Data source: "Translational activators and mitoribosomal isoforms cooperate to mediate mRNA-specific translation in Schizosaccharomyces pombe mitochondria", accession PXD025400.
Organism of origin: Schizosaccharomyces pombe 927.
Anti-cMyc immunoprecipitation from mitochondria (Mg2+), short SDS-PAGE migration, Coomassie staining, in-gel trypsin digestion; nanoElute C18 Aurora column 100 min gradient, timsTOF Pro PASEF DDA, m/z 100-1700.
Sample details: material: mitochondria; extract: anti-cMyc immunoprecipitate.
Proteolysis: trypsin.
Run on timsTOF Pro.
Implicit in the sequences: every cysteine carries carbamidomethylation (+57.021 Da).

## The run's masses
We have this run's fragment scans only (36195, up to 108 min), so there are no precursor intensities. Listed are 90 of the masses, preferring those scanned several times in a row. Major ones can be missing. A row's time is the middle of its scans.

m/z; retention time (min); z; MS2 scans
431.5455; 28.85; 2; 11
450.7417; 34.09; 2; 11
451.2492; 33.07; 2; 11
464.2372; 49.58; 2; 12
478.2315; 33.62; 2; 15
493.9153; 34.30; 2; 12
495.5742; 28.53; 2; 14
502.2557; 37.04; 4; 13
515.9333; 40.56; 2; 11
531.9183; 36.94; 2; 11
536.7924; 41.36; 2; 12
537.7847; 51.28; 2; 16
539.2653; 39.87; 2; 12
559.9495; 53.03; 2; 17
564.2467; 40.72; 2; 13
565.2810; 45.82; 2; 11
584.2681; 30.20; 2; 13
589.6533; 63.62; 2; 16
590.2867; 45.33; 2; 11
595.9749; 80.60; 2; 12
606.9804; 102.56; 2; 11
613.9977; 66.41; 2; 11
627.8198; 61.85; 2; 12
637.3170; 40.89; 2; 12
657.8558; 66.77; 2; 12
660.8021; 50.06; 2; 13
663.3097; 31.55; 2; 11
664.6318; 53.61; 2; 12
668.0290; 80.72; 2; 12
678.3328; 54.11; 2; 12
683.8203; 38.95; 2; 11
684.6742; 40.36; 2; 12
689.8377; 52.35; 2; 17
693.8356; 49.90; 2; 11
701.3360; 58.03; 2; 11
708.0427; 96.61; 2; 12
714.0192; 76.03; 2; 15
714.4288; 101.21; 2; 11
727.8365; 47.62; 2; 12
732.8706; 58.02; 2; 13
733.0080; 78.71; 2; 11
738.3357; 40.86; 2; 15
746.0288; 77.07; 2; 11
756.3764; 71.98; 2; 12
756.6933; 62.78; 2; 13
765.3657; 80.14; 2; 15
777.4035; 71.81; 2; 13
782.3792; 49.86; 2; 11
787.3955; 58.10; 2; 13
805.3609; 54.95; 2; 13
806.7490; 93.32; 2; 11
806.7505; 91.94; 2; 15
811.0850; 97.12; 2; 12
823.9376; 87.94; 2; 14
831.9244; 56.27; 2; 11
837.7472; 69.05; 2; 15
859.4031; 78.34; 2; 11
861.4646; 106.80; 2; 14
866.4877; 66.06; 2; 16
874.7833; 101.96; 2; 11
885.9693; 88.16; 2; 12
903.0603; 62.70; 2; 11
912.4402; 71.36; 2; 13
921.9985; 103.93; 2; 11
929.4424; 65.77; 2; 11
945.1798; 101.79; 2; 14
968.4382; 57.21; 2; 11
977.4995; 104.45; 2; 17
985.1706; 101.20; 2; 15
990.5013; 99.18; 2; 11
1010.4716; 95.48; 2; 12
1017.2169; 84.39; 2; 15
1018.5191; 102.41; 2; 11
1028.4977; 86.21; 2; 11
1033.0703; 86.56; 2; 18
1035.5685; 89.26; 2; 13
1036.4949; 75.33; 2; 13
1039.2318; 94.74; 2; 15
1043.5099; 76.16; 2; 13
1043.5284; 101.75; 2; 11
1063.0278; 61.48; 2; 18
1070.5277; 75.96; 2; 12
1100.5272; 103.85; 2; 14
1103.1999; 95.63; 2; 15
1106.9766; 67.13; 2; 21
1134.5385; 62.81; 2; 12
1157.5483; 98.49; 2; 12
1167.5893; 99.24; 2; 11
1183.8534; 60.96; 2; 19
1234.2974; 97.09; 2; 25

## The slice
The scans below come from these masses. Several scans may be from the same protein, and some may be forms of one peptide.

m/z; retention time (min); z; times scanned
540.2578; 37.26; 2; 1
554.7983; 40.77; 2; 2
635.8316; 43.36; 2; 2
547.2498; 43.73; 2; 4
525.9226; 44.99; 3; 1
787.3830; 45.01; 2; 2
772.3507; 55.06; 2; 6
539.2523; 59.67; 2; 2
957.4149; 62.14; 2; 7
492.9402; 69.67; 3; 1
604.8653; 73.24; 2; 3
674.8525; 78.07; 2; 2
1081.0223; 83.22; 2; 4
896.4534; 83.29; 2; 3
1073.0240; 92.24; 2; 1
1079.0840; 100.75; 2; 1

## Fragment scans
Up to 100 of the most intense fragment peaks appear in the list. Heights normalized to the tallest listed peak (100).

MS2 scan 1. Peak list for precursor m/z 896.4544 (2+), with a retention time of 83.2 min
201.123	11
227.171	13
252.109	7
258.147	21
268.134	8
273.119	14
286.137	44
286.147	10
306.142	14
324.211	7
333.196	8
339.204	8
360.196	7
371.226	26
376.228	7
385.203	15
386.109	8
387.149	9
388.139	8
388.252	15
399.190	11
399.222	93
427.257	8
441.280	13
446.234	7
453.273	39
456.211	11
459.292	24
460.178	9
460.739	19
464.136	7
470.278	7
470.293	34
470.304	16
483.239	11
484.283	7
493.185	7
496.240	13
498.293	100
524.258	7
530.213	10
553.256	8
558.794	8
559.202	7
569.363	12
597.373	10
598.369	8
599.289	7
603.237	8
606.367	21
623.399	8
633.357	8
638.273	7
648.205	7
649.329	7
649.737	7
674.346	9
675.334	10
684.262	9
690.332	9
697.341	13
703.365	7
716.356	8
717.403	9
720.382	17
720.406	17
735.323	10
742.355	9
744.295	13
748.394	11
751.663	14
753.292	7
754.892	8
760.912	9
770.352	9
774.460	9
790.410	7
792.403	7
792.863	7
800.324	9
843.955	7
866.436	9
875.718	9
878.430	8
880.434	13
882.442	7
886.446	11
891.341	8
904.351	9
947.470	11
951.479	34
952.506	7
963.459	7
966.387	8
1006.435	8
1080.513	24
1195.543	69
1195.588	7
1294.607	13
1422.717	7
Candidates, best first:
1. GDILVVDEACNFAIQK (confidence 0.99)
Source protein: Serine palmitoyltransferase 1 (lcb1, O59682)
Fragment assignments: a3 at 258.147, b3 at 286.137, y3-NH3 at 371.226, y3 at 388.252, b4 at 399.222, int. LVVD at 427.257, y4-H2O at 441.280, y4 at 459.292, a5 at 470.293, int. ACNF at 493.185, b5 at 498.293, y5 at 606.367, y12(2+) at 697.341, y6 at 720.406, y7 at 880.434, y8 at 951.479, y9 at 1080.513, y10 at 1195.543, y11 at 1294.607

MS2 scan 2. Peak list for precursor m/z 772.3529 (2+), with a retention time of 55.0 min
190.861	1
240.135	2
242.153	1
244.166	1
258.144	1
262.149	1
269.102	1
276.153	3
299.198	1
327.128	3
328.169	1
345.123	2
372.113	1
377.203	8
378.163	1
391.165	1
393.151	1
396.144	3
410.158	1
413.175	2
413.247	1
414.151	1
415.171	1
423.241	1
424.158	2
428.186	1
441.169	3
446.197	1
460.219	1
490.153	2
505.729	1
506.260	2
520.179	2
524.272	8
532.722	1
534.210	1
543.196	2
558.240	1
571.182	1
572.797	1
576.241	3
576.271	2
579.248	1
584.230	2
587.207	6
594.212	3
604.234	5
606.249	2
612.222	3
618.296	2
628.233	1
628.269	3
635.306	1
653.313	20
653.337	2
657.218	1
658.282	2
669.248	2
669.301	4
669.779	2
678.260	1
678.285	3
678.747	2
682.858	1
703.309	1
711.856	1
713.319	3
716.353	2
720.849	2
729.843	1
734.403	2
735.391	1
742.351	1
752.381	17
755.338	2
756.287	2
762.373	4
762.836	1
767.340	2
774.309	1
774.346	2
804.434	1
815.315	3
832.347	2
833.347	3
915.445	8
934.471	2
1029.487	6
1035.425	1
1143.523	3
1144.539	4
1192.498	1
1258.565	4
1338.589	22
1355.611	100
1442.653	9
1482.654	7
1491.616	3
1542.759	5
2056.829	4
Candidates, best first:
1. TSPDNNYVEFTEK (confidence 0.99)
Source protein: Serine palmitoyltransferase 1 (lcb1, O59682)
Fragment assignments: a3 at 258.144, y2 at 276.153, int. PDN at 327.128, y3 at 377.203, int. EFT at 378.163, int. PDNN at 441.169, y4-H2O at 506.260, y4 at 524.272, int. PDNNY at 604.234, b6-NH3 at 612.222, y5-H2O at 635.306, y5 at 653.313, y11-H2O(2+) at 669.301, int. PDNNYV at 703.309, y6 at 752.381, b7-H2O at 774.309, y7 at 915.445, y8 at 1029.487, y9 at 1143.523, y10 at 1258.565, y11-NH3 at 1338.589, y11 at 1355.611, y12 at 1442.653

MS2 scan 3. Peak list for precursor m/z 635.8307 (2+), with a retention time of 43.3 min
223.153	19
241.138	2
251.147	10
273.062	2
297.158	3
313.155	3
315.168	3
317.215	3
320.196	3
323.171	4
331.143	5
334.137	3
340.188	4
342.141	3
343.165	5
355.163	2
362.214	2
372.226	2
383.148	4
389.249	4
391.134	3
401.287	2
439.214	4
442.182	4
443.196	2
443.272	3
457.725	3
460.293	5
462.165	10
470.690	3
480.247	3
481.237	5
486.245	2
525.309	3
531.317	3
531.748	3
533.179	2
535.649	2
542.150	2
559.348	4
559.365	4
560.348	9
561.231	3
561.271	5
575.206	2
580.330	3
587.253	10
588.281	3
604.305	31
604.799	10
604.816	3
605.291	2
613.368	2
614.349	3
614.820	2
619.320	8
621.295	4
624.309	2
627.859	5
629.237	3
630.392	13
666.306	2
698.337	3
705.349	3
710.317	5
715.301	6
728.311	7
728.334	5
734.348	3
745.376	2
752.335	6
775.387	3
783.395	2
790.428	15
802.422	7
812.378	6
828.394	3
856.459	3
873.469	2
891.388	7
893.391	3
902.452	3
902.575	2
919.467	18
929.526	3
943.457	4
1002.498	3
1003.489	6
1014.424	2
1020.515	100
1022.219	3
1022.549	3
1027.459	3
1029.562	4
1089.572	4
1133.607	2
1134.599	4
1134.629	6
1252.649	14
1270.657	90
Candidates, best first:
1. HITECAVATLR (confidence 0.99)
Source protein: Serine palmitoyltransferase 1 (lcb1, O59682)
Fragment assignments: a2 at 223.153, b2 at 251.147, int. CAV at 331.143, y3-NH3 at 372.226, y3 at 389.249, y4 at 460.293, int. TECA at 462.165, b4 at 481.237, y5 at 559.365, y6-NH3 at 613.368, y6 at 630.392, y7 at 790.428, y8-NH3 at 902.452, y8 at 919.467, y9-H2O at 1002.498, y9-NH3 at 1003.489, y9 at 1020.515, y10 at 1133.607, p at 1270.657

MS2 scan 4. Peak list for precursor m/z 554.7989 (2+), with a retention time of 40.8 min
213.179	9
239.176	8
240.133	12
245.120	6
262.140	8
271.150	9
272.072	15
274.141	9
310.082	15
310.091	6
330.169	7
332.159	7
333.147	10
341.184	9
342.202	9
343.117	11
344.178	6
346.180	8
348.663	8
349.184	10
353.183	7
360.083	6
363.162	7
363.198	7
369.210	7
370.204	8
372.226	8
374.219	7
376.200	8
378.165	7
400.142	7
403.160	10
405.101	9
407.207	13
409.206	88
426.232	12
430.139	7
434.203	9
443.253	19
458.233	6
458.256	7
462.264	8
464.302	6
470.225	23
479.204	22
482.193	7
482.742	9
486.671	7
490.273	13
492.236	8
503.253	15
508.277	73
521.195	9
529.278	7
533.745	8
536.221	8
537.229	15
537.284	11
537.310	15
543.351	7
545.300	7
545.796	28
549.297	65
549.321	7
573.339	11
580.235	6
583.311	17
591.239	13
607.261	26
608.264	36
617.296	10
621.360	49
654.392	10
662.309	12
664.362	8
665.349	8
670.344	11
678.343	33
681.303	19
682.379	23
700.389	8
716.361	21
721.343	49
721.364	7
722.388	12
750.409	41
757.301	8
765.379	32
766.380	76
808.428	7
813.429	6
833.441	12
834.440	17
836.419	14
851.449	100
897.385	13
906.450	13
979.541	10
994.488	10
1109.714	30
Candidates, best first:
1. EKTEIVFDK (confidence 0.99)
Source protein: Serine palmitoyltransferase 1 (lcb1, O59682)
Fragment assignments: b2-H2O at 240.133, y2 at 262.140, b3-H2O at 341.184, int. EIV at 342.202, y3 at 409.206, y7(2+) at 426.232, int. TEIV at 443.253, b4-H2O at 470.225, y8(2+) at 490.273, y4 at 508.277, p-H2O(2+) at 545.796, b5-H2O at 583.311, y5 at 621.360, b6-H2O at 682.379, b6 at 700.389, y6 at 750.409, y7-H2O at 833.441, y7-NH3 at 834.440, y7 at 851.449, y8 at 979.541
Probably co-isolated: ISSVLAGGSCR (2+), giving y4 at 479.204, y5 at 536.221, y6 at 607.261, y9 at 906.450

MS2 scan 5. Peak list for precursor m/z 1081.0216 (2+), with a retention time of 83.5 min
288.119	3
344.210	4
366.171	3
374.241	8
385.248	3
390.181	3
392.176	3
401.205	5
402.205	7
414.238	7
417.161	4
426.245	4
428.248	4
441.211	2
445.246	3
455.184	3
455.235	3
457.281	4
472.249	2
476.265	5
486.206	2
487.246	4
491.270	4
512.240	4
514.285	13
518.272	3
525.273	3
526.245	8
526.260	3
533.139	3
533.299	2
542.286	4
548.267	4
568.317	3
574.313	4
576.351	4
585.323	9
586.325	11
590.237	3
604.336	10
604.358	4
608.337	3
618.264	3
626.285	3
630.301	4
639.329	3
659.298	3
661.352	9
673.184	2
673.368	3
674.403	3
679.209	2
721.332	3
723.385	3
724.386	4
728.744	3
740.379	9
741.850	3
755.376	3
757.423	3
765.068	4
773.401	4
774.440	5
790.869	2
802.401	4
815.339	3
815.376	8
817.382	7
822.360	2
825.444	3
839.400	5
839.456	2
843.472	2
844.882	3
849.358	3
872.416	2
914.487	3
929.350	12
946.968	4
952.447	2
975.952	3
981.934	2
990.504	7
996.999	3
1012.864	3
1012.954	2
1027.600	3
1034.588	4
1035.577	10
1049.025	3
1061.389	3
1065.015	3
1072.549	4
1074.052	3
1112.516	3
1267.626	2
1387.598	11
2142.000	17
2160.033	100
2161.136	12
Candidates, best first:
1. FIITEGISENYGDM(+15.99)VDLTK (confidence 0.90)
Source protein: Serine palmitoyltransferase 1 (lcb1, O59682)
Fragment assignments: y3-NH3 at 344.210, b3 at 374.241, b4-H2O at 457.281, y4 at 476.265, b5-H2O at 586.325, b5 at 604.336, b6 at 661.352, y13-H2O(2+) at 741.850, y7-CH4SO at 773.401, b7 at 774.440, b8-H2O at 843.472, b9 at 990.504, b11 at 1267.626, y12 at 1387.598
Probably co-isolated: GLTEALDDPNTPVVTIYSEK (2+), giving y4 at 526.245, b6 at 585.323, y5 at 639.329, y6 at 740.379, b8 at 815.376

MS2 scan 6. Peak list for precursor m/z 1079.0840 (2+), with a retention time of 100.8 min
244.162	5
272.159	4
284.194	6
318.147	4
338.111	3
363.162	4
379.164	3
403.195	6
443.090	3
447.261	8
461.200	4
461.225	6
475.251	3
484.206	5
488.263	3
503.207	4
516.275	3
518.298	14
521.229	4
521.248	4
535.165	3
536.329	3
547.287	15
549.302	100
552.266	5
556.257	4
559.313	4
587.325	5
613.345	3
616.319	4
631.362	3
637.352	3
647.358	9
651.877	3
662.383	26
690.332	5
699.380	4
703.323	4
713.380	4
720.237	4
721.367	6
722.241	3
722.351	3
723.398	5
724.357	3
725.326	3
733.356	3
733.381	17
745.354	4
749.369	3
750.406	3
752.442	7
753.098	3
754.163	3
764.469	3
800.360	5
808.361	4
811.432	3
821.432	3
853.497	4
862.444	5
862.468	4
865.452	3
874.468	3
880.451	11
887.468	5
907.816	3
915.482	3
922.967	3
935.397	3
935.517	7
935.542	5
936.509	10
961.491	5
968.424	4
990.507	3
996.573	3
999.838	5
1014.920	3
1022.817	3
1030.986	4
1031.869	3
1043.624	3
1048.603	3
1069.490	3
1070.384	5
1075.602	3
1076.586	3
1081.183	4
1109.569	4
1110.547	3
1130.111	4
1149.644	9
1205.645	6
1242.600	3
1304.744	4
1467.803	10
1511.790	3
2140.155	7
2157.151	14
Candidates, best first:
1. AIVYAQSFQTISSVIPAFSK (confidence 0.99)
Source protein: Serine palmitoyltransferase 1 (lcb1, O59682)
Fragment assignments: b3 at 284.194, int. YAQ at 363.162, int. PAFS at 403.195, b4 at 447.261, b5 at 518.298, y5 at 549.302, y6 at 662.383, b7 at 733.381, y15-H2O(2+) at 811.432, b8-H2O at 862.444, b8 at 880.451, y9 at 935.517, b9-H2O at 990.507, y10 at 1048.603, b10 at 1109.569, y11 at 1149.644, y14 at 1511.790, p at 2157.151

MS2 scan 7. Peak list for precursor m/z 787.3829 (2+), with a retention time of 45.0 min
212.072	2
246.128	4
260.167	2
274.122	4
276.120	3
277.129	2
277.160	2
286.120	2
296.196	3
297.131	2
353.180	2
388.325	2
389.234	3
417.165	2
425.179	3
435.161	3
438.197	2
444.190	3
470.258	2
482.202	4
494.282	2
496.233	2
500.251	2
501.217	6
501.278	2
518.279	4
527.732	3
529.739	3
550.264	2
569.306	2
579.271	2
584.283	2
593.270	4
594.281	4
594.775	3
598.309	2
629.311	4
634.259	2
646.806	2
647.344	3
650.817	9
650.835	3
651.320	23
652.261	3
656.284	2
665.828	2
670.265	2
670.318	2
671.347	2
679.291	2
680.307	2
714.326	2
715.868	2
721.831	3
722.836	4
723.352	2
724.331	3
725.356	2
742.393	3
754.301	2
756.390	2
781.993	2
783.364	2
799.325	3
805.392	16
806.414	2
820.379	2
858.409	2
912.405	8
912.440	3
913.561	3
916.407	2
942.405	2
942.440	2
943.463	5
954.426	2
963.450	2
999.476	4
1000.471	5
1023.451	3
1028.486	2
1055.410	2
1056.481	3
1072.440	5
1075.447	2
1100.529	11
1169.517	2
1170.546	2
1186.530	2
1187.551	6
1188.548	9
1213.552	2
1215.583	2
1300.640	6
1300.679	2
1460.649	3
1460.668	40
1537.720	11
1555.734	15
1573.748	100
Candidates, best first:
1. ICISTGHSAEEIEK (confidence 0.99)
Source protein: Serine palmitoyltransferase 1 (lcb1, O59682)
Fragment assignments: a2 at 246.128, b2 at 274.122, y3 at 389.234, int. SAEE at 417.165, int. HSAE at 425.179, int. EEIE at 501.217, y4 at 518.279, b11(2+) at 593.270, y11(2+) at 594.281, y5-H2O at 629.311, y12(2+) at 650.817, b13(2+) at 714.326, y13-H2O(2+) at 721.831, y7 at 805.392, y8 at 942.440, y9 at 999.476, a10 at 1028.486, b10 at 1056.481, y10 at 1100.529, y11-NH3 at 1170.546, y11 at 1187.551, y12 at 1300.640, y13 at 1460.668, p at 1573.748

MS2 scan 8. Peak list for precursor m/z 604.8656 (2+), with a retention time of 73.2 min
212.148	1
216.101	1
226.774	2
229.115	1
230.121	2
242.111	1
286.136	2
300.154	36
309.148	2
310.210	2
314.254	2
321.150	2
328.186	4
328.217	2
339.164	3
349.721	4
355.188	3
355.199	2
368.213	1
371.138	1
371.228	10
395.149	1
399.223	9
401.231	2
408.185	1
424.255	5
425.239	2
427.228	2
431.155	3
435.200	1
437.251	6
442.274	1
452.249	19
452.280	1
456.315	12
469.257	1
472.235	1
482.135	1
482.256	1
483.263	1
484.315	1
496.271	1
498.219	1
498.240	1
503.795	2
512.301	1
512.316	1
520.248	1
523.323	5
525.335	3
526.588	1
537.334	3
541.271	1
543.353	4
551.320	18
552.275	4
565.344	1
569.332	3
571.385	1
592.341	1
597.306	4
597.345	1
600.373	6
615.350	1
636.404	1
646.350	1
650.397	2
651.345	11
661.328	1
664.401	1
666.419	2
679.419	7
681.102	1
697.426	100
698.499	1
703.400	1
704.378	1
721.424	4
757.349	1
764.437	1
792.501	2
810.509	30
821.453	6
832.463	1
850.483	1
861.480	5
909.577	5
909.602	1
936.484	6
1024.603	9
Candidates, best first:
1. ALDVLPGSPIVK (confidence 0.99)
Source protein: Serine palmitoyltransferase 1 (lcb1, O59682)
Fragment assignments: b3 at 300.154, int. LDV at 328.186, int. PGSP at 339.164, int. LPGS at 355.199, a4 at 371.228, b4 at 399.223, int. DVLP at 425.239, int. PGSPI at 452.249, y4 at 456.315, a5 at 484.315, y10-H2O(2+) at 503.795, b5 at 512.301, y5-H2O at 525.335, y5 at 543.353, int. PGSPIV at 551.320, y6 at 600.373, y7-H2O at 679.419, y7 at 697.426, y8-H2O at 792.501, y8 at 810.509, b9-H2O at 832.463, y9 at 909.577, y10 at 1024.603

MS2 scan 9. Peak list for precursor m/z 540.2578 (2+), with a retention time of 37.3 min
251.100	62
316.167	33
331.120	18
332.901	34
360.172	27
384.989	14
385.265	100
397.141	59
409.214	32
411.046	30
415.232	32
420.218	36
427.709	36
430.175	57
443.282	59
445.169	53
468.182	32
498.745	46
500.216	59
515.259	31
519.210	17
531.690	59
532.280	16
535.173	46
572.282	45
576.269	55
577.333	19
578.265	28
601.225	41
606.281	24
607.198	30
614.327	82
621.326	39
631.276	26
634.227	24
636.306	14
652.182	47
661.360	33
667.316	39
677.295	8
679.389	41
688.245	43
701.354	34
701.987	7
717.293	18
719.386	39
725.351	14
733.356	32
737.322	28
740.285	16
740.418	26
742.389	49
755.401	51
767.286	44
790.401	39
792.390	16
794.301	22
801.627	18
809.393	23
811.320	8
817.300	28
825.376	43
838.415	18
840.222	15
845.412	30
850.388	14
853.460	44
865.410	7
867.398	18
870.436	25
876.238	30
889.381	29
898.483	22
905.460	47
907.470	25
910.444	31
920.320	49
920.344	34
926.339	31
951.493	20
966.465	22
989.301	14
Candidates, best first:
1. SSYQNDPLR (confidence 0.65)
Source protein: Serine palmitoyltransferase 1 (lcb1, O59682), if the peptide is right
Fragment assignments: y5 at 614.327, y6-NH3 at 725.351, y6 at 742.389, y7 at 905.460

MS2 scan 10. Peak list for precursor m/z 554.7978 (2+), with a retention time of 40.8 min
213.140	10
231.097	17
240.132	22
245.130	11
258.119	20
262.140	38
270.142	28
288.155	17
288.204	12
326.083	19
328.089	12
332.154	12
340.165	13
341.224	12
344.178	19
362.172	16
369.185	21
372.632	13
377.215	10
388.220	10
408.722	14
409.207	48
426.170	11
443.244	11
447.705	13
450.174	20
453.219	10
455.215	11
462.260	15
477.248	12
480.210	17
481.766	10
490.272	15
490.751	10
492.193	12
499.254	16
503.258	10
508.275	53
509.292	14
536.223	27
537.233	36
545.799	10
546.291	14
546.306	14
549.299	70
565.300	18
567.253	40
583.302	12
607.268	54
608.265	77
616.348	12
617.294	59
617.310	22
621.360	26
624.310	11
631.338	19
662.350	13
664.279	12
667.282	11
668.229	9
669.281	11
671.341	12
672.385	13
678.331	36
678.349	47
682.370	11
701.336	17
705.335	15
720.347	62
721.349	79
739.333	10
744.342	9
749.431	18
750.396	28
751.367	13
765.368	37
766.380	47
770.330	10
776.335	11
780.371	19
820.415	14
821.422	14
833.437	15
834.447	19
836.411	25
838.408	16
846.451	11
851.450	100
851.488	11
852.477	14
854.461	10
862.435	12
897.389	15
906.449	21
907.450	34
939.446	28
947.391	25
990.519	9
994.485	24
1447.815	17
The same precursor as scan 4 and at about the same time. Shared peaks include scan 4's y2, y3, y4, y5, y6, y7 and y8(2+).
Candidates, best first:
1. EKTEIVFDK (confidence 0.99)
Source protein: Serine palmitoyltransferase 1 (lcb1, O59682)
Fragment assignments: b2-H2O at 240.132, y2 at 262.140, y3 at 409.207, y8-NH3(2+) at 481.766, y8(2+) at 490.272, y4 at 508.275, b5-H2O at 583.302, y5 at 621.360, b6-H2O at 682.370, y6 at 750.396, y7-H2O at 833.437, y7 at 851.450
Probably co-isolated: ISSVLAGGSCR (2+), giving b3 at 288.155, y5 at 536.223, y7 at 720.347, y9 at 906.449

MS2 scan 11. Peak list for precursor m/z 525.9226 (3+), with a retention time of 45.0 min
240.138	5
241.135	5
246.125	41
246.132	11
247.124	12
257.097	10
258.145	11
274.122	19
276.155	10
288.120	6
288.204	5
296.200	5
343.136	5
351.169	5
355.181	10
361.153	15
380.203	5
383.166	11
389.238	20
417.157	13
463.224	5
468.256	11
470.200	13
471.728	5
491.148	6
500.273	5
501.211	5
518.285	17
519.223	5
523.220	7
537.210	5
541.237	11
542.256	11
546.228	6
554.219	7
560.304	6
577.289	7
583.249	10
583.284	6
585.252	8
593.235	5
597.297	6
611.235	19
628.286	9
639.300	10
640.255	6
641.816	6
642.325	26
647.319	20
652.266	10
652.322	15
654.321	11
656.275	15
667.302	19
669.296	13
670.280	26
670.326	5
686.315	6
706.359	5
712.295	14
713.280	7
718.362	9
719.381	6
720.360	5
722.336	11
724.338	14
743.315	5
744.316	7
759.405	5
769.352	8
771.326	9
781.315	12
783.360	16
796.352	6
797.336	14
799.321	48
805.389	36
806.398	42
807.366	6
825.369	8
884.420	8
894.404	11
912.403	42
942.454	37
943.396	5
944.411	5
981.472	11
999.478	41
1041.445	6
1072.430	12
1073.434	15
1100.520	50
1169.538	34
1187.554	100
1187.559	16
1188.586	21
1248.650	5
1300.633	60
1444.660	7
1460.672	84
Candidates, best first:
1. ICISTGHSAEEIEK via the M+2 peak (confidence 0.99)
Source protein: Serine palmitoyltransferase 1 (lcb1, O59682)
Fragment assignments: a2 at 246.125, y2-H2O at 258.145, b2 at 274.122, y2 at 276.155, int. SAE at 288.120, y6-NH3(2+) at 351.169, int. CIS at 361.153, int. STGH at 383.166, y3 at 389.238, y8-NH3(2+) at 463.224, y8(2+) at 471.728, y4-H2O at 500.273, y4 at 518.285, y10-NH3(2+) at 542.256, y12-H2O(2+) at 641.816, y5 at 647.319, y6 at 718.362, y13-NH3(2+) at 722.336, b7 at 769.352, y7 at 805.389, y7 13C at 806.398, y8 at 942.454, y9-H2O at 981.472, y9 at 999.478, y10 at 1100.520, y11-H2O at 1169.538, y11 at 1187.554, y12 at 1300.633, y13 at 1460.672

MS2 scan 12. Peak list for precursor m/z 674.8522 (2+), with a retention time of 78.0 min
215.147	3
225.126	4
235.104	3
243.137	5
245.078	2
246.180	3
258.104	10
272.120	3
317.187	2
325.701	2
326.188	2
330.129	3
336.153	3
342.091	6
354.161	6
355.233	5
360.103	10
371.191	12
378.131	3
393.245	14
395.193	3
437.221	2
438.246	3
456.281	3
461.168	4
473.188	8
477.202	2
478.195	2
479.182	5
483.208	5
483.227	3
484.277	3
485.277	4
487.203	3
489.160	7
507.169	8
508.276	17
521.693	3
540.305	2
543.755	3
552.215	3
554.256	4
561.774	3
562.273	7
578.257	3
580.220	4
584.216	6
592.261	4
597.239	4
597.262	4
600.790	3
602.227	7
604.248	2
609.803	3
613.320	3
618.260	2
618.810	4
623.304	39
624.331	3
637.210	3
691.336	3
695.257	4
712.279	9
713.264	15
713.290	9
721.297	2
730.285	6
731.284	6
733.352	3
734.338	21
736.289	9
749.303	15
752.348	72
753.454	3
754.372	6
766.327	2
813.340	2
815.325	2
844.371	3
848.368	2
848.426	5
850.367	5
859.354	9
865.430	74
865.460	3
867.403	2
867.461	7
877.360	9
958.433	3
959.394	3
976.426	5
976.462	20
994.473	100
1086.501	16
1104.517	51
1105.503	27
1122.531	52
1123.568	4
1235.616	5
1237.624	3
Candidates, best first:
1. ILQELEDDFVK (confidence 0.99)
Source protein: Serine palmitoyltransferase 1 (lcb1, O59682)
Fragment assignments: int. ED at 245.078, y2 at 246.180, int. EDD-H2O at 342.091, b3 at 355.233, int. EDD at 360.103, int. LQE at 371.191, int. DDF at 378.131, y3 at 393.245, a4 at 456.281, int. LEDD at 473.188, b4 at 484.277, int. ELED at 487.203, int. EDDF at 507.169, y4 at 508.276, y9(2+) at 561.774, y10-NH3(2+) at 609.803, y5 at 623.304, y6-H2O at 734.338, y6 at 752.348, y7 at 865.430, y8-H2O at 976.462, y8 at 994.473, b9-NH3 at 1086.501, y9-H2O at 1104.517, y9-NH3 at 1105.503, y9 at 1122.531, y10 at 1235.616

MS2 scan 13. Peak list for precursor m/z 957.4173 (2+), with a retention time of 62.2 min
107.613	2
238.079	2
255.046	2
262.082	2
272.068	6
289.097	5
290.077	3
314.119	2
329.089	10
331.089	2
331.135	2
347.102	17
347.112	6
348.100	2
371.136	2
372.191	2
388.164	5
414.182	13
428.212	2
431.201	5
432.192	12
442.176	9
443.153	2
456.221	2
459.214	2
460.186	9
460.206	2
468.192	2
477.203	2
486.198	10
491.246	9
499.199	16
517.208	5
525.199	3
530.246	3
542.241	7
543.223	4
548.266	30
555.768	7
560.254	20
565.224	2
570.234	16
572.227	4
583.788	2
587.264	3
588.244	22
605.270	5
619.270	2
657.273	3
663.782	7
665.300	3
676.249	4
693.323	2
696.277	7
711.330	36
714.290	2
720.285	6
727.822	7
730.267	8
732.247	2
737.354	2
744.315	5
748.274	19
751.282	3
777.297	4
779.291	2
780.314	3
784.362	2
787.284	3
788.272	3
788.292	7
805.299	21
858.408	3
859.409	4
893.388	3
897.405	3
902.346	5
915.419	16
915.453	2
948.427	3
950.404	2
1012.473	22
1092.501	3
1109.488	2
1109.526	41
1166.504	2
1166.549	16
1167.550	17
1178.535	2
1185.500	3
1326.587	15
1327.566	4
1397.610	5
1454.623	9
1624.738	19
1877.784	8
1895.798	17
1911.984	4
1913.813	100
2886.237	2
Candidates, best first:
1. ECGLGACGPPGFYGTQDK (confidence 0.99)
Source protein: Serine palmitoyltransferase 1 (lcb1, O59682)
Fragment assignments: a2 at 262.082, b2-H2O at 272.068, int. GAC at 289.097, b2 at 290.077, b3-H2O at 329.089, b3 at 347.102, y3-H2O at 372.191, int. CGLG at 388.164, a4 at 432.192, b4-H2O at 442.176, b4 at 460.186, y4 at 491.246, b5-H2O at 499.199, b5 at 517.208, y5 at 548.266, b6-H2O at 570.234, b6 at 588.244, y6-H2O at 693.323, y6 at 711.330, y14(2+) at 727.822, b7-H2O at 730.267, b7 at 748.274, a8 at 777.297, y15(2+) at 784.362, b8-H2O at 787.284, b8 at 805.299, y7 at 858.408, y7 13C at 859.409, y8-H2O at 897.405, b9 at 902.346, y8 at 915.419, y9 at 1012.473, y10-NH3 at 1092.501, y10 at 1109.526, y11 at 1166.549, y11 13C at 1167.550, y12 at 1326.587, y13 at 1397.610, y14 at 1454.623, y16 at 1624.738, p at 1913.813

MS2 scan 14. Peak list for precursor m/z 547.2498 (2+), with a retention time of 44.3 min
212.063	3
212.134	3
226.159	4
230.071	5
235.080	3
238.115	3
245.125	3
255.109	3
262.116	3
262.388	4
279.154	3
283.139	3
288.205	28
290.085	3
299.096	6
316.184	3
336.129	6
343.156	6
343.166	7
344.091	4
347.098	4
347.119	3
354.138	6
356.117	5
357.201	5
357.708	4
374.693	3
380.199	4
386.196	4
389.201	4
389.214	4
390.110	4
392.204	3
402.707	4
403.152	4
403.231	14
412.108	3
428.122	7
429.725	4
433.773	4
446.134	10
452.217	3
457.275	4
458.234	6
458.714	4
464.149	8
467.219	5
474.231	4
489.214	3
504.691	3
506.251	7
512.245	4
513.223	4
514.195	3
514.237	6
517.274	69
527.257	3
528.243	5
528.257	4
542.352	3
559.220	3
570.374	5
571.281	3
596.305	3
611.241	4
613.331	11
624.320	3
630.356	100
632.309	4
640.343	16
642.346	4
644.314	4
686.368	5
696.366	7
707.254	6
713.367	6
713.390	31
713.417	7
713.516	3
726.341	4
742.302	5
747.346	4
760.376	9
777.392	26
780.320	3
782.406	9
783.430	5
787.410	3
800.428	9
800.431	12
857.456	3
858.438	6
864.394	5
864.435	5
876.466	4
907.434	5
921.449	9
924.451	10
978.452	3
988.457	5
Candidates, best first:
1. DGGSM(+15.99)LNDLR (confidence 0.99)
Source protein: Serine palmitoyltransferase 1 (lcb1, O59682)
Fragment assignments: b3-H2O at 212.063, y2 at 288.205, b4-H2O at 299.096, y6-CH4SO(2+) at 357.201, y6-H2O(2+) at 380.199, y6(2+) at 389.201, y3 at 403.231, b5-H2O at 446.134, y8-H2O(2+) at 452.217, b5 at 464.149, y4 at 517.274, b6-H2O at 559.220, y5-NH3 at 613.331, y5 at 630.356, b8-CH4SO at 742.302, y6-NH3 at 760.376, y6 at 777.392, y7-CH4SO at 800.428, y8-CH4SO at 857.456, y7 at 864.435, y8 at 921.449

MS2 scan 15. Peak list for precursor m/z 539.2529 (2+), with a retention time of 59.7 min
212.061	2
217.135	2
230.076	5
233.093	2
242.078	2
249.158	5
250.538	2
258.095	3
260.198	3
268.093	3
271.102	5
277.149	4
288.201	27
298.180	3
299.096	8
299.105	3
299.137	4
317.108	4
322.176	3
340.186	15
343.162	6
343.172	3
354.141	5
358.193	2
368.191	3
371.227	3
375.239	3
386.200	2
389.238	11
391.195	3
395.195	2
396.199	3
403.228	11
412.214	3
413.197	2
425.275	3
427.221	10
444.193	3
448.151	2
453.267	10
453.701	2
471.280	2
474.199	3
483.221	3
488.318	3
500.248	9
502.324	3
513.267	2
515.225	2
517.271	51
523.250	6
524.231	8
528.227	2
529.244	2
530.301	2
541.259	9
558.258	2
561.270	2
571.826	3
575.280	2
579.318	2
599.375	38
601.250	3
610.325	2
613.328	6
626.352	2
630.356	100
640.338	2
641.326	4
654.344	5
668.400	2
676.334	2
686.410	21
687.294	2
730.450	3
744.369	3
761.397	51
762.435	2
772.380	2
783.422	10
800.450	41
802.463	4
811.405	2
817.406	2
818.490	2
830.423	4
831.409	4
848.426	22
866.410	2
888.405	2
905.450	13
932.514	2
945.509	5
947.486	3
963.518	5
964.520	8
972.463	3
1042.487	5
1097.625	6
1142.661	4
Relative to scan 14, this peptide measures about 15.99 Da lighter. Recurring here: that scan's y2, y3, y4 and y5. Shifted by that mass: scan 14's b5 to 448.151, y6 to 761.397, y7 to 848.426, y8 to 905.450.
Candidates, best first:
1. DGGSMLNDLR (confidence 0.99)
Source protein: Serine palmitoyltransferase 1 (lcb1, O59682)
Fragment assignments: b3 at 230.076, y2 at 288.201, b4-H2O at 299.096, b4 at 317.108, int. LND at 343.162, y3-NH3 at 386.200, y3 at 403.228, b5 at 448.151, int. MLND at 474.199, y4-NH3 at 500.248, y4 at 517.271, y5-NH3 at 613.328, y5 at 630.356, y6-NH3 at 744.369, y6 at 761.397, y7-H2O at 830.423, y7-NH3 at 831.409, y7 at 848.426, y8 at 905.450
Probably co-isolated: LYNSPIEIK (2+), giving y2 at 260.198, y3 at 389.238, b3 at 391.195, y4 at 502.324, b5 at 575.280, y5 at 599.375, y6 at 686.410, y7 at 800.450, b7 at 817.406, y8 at 963.518

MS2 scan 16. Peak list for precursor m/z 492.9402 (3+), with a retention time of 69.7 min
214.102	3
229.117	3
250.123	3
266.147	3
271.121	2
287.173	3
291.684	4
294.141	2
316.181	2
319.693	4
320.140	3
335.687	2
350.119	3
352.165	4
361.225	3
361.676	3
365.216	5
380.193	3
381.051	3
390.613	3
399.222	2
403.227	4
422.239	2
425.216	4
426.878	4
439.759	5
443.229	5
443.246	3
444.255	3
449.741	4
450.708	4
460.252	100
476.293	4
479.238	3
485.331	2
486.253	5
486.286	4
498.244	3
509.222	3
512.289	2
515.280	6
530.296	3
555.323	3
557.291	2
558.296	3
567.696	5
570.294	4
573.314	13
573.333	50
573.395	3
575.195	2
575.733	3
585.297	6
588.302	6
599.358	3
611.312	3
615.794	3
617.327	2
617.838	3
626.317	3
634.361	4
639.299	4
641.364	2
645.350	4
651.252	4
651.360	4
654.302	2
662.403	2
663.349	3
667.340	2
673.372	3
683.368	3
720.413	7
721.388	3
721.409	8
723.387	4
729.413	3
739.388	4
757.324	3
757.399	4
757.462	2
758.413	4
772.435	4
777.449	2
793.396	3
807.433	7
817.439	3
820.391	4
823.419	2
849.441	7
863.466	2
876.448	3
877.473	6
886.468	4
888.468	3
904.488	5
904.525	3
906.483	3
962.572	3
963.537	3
Candidates, best first:
1. LEKDIASFIGVER (confidence 0.99)
Source protein: Serine palmitoyltransferase 1 (lcb1, O59682)
Fragment assignments: int. DI at 229.117, y5(2+) at 287.173, b6(2+) at 335.687, int. IGVE at 399.222, y3 at 403.227, y4-NH3 at 443.229, y4 at 460.252, b4 at 486.253, y5-H2O at 555.323, y5 at 573.333, y11(2+) at 617.838, y12-H2O(2+) at 673.372, y6 at 720.413, a7 at 729.413, b7-H2O at 739.388, b7 at 757.399, y7 at 807.433, b8-H2O at 886.468, b8 at 904.488

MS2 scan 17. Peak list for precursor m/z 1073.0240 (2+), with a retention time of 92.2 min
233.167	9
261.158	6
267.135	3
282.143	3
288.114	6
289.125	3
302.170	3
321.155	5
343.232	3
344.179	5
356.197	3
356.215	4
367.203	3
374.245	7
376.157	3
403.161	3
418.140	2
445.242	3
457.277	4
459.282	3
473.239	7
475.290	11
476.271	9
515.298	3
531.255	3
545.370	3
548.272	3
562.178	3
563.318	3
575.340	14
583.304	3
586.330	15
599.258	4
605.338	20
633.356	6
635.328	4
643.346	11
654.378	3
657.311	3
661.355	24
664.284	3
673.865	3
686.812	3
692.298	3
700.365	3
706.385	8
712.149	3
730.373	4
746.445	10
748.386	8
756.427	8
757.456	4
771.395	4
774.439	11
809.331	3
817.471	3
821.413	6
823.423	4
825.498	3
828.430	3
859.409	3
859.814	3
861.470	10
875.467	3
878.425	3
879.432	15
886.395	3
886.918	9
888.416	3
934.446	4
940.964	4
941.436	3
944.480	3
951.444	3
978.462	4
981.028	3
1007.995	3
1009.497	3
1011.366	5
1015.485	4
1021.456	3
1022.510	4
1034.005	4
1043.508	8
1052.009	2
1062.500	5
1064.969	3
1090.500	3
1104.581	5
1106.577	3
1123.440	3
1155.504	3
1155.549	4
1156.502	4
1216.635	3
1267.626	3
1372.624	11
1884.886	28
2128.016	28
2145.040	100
Compared with scan 5, this peptide measures about 16.00 Da lighter. The peaks in common include that scan's b3, b6, b7, b11 and y4.
Candidates, best first:
1. FIITEGISENYGDMVDLTK (confidence 0.99)
Source protein: Serine palmitoyltransferase 1 (lcb1, O59682)
Fragment assignments: a2 at 233.167, b2 at 261.158, y3-H2O at 343.232, int. ITE at 344.179, b3 at 374.245, b4-H2O at 457.277, b4 at 475.290, y4 at 476.271, y5 at 575.340, b5-H2O at 586.330, a6 at 633.356, b6-H2O at 643.346, b6 at 661.355, y6 at 706.385, a7 at 746.445, b7-H2O at 756.427, b7 at 774.439, y7 at 821.413, b8 at 861.470, y8 at 878.425, y16(2+) at 886.395, y17-NH3(2+) at 934.446, y10 at 1155.549, b11 at 1267.626, y17 at 1884.886, p at 2145.040

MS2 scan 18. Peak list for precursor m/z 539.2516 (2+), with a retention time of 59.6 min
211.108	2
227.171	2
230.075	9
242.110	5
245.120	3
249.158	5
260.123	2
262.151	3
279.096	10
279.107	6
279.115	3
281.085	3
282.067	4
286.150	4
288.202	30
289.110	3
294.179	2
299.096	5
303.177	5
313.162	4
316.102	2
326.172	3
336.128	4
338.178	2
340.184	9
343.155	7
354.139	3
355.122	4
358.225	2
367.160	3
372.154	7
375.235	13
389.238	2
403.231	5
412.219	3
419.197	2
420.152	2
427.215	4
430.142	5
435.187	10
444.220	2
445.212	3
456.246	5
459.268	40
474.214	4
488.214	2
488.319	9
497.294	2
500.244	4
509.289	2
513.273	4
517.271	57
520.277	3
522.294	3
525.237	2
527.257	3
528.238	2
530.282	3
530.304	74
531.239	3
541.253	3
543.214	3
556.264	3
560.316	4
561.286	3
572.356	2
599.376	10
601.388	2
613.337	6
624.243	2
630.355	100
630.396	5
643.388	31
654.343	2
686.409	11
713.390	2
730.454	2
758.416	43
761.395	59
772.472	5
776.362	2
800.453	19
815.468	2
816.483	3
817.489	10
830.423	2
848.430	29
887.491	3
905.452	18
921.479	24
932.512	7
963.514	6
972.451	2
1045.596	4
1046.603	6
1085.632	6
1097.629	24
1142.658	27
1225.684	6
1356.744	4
The same precursor as scan 15 and at about the same time. Recurring here: scan 15's b3, y2, y3, y4, y5, y6, y7 and y8.
Candidates, best first:
1. DGGSMLNDLR (confidence 0.99)
Source protein: Serine palmitoyltransferase 1 (lcb1, O59682)
Fragment assignments: b3 at 230.075, y2 at 288.202, b4-H2O at 299.096, y3 at 403.231, b5-H2O at 430.142, y8-H2O(2+) at 444.220, int. LNDL at 456.246, y4-NH3 at 500.244, y4 at 517.271, b6-H2O at 543.214, y5-NH3 at 613.337, y5 at 630.355, y6 at 761.395, y7-H2O at 830.423, y7 at 848.430, y8 at 905.452
Probably co-isolated: LYNSPIEIK (2+), giving y3 at 389.238, y5 at 599.376, y6 at 686.409, y7 at 800.453, y8 at 963.514

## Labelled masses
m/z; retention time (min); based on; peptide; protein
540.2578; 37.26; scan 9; SSYQNDPLR (uncertain); lcb1, if the peptide is right
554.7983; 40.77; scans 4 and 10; EKTEIVFDK; lcb1
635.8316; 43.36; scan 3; HITECAVATLR; lcb1
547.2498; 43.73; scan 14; DGGSM(+15.99)LNDLR; lcb1
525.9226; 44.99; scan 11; ICISTGHSAEEIEK via the M+2 peak; lcb1
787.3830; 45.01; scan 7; ICISTGHSAEEIEK; lcb1
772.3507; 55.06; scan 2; TSPDNNYVEFTEK; lcb1
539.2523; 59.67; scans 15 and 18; DGGSMLNDLR; lcb1
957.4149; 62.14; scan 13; ECGLGACGPPGFYGTQDK; lcb1
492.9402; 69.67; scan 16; LEKDIASFIGVER; lcb1
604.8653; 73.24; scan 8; ALDVLPGSPIVK; lcb1
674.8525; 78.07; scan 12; ILQELEDDFVK; lcb1
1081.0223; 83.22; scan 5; FIITEGISENYGDM(+15.99)VDLTK; lcb1
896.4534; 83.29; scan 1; GDILVVDEACNFAIQK; lcb1
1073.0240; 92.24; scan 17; FIITEGISENYGDMVDLTK; lcb1
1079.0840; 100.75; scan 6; AIVYAQSFQTISSVIPAFSK; lcb1

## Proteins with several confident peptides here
- Scans 1, 2, 3, 4, 5, 6, 7, 8, 10, 11, 12, 13, 14, 15, 16, 17 and 18: 12 peptides of Serine palmitoyltransferase 1 (lcb1, O59682). These scans cover residues 25-36, 70-82, 145-173, 177-209, 211-226, 249-259, 268-286, 386-395, 474-487 and 494-502 of its 509 residues. Scan 9 may belong here too.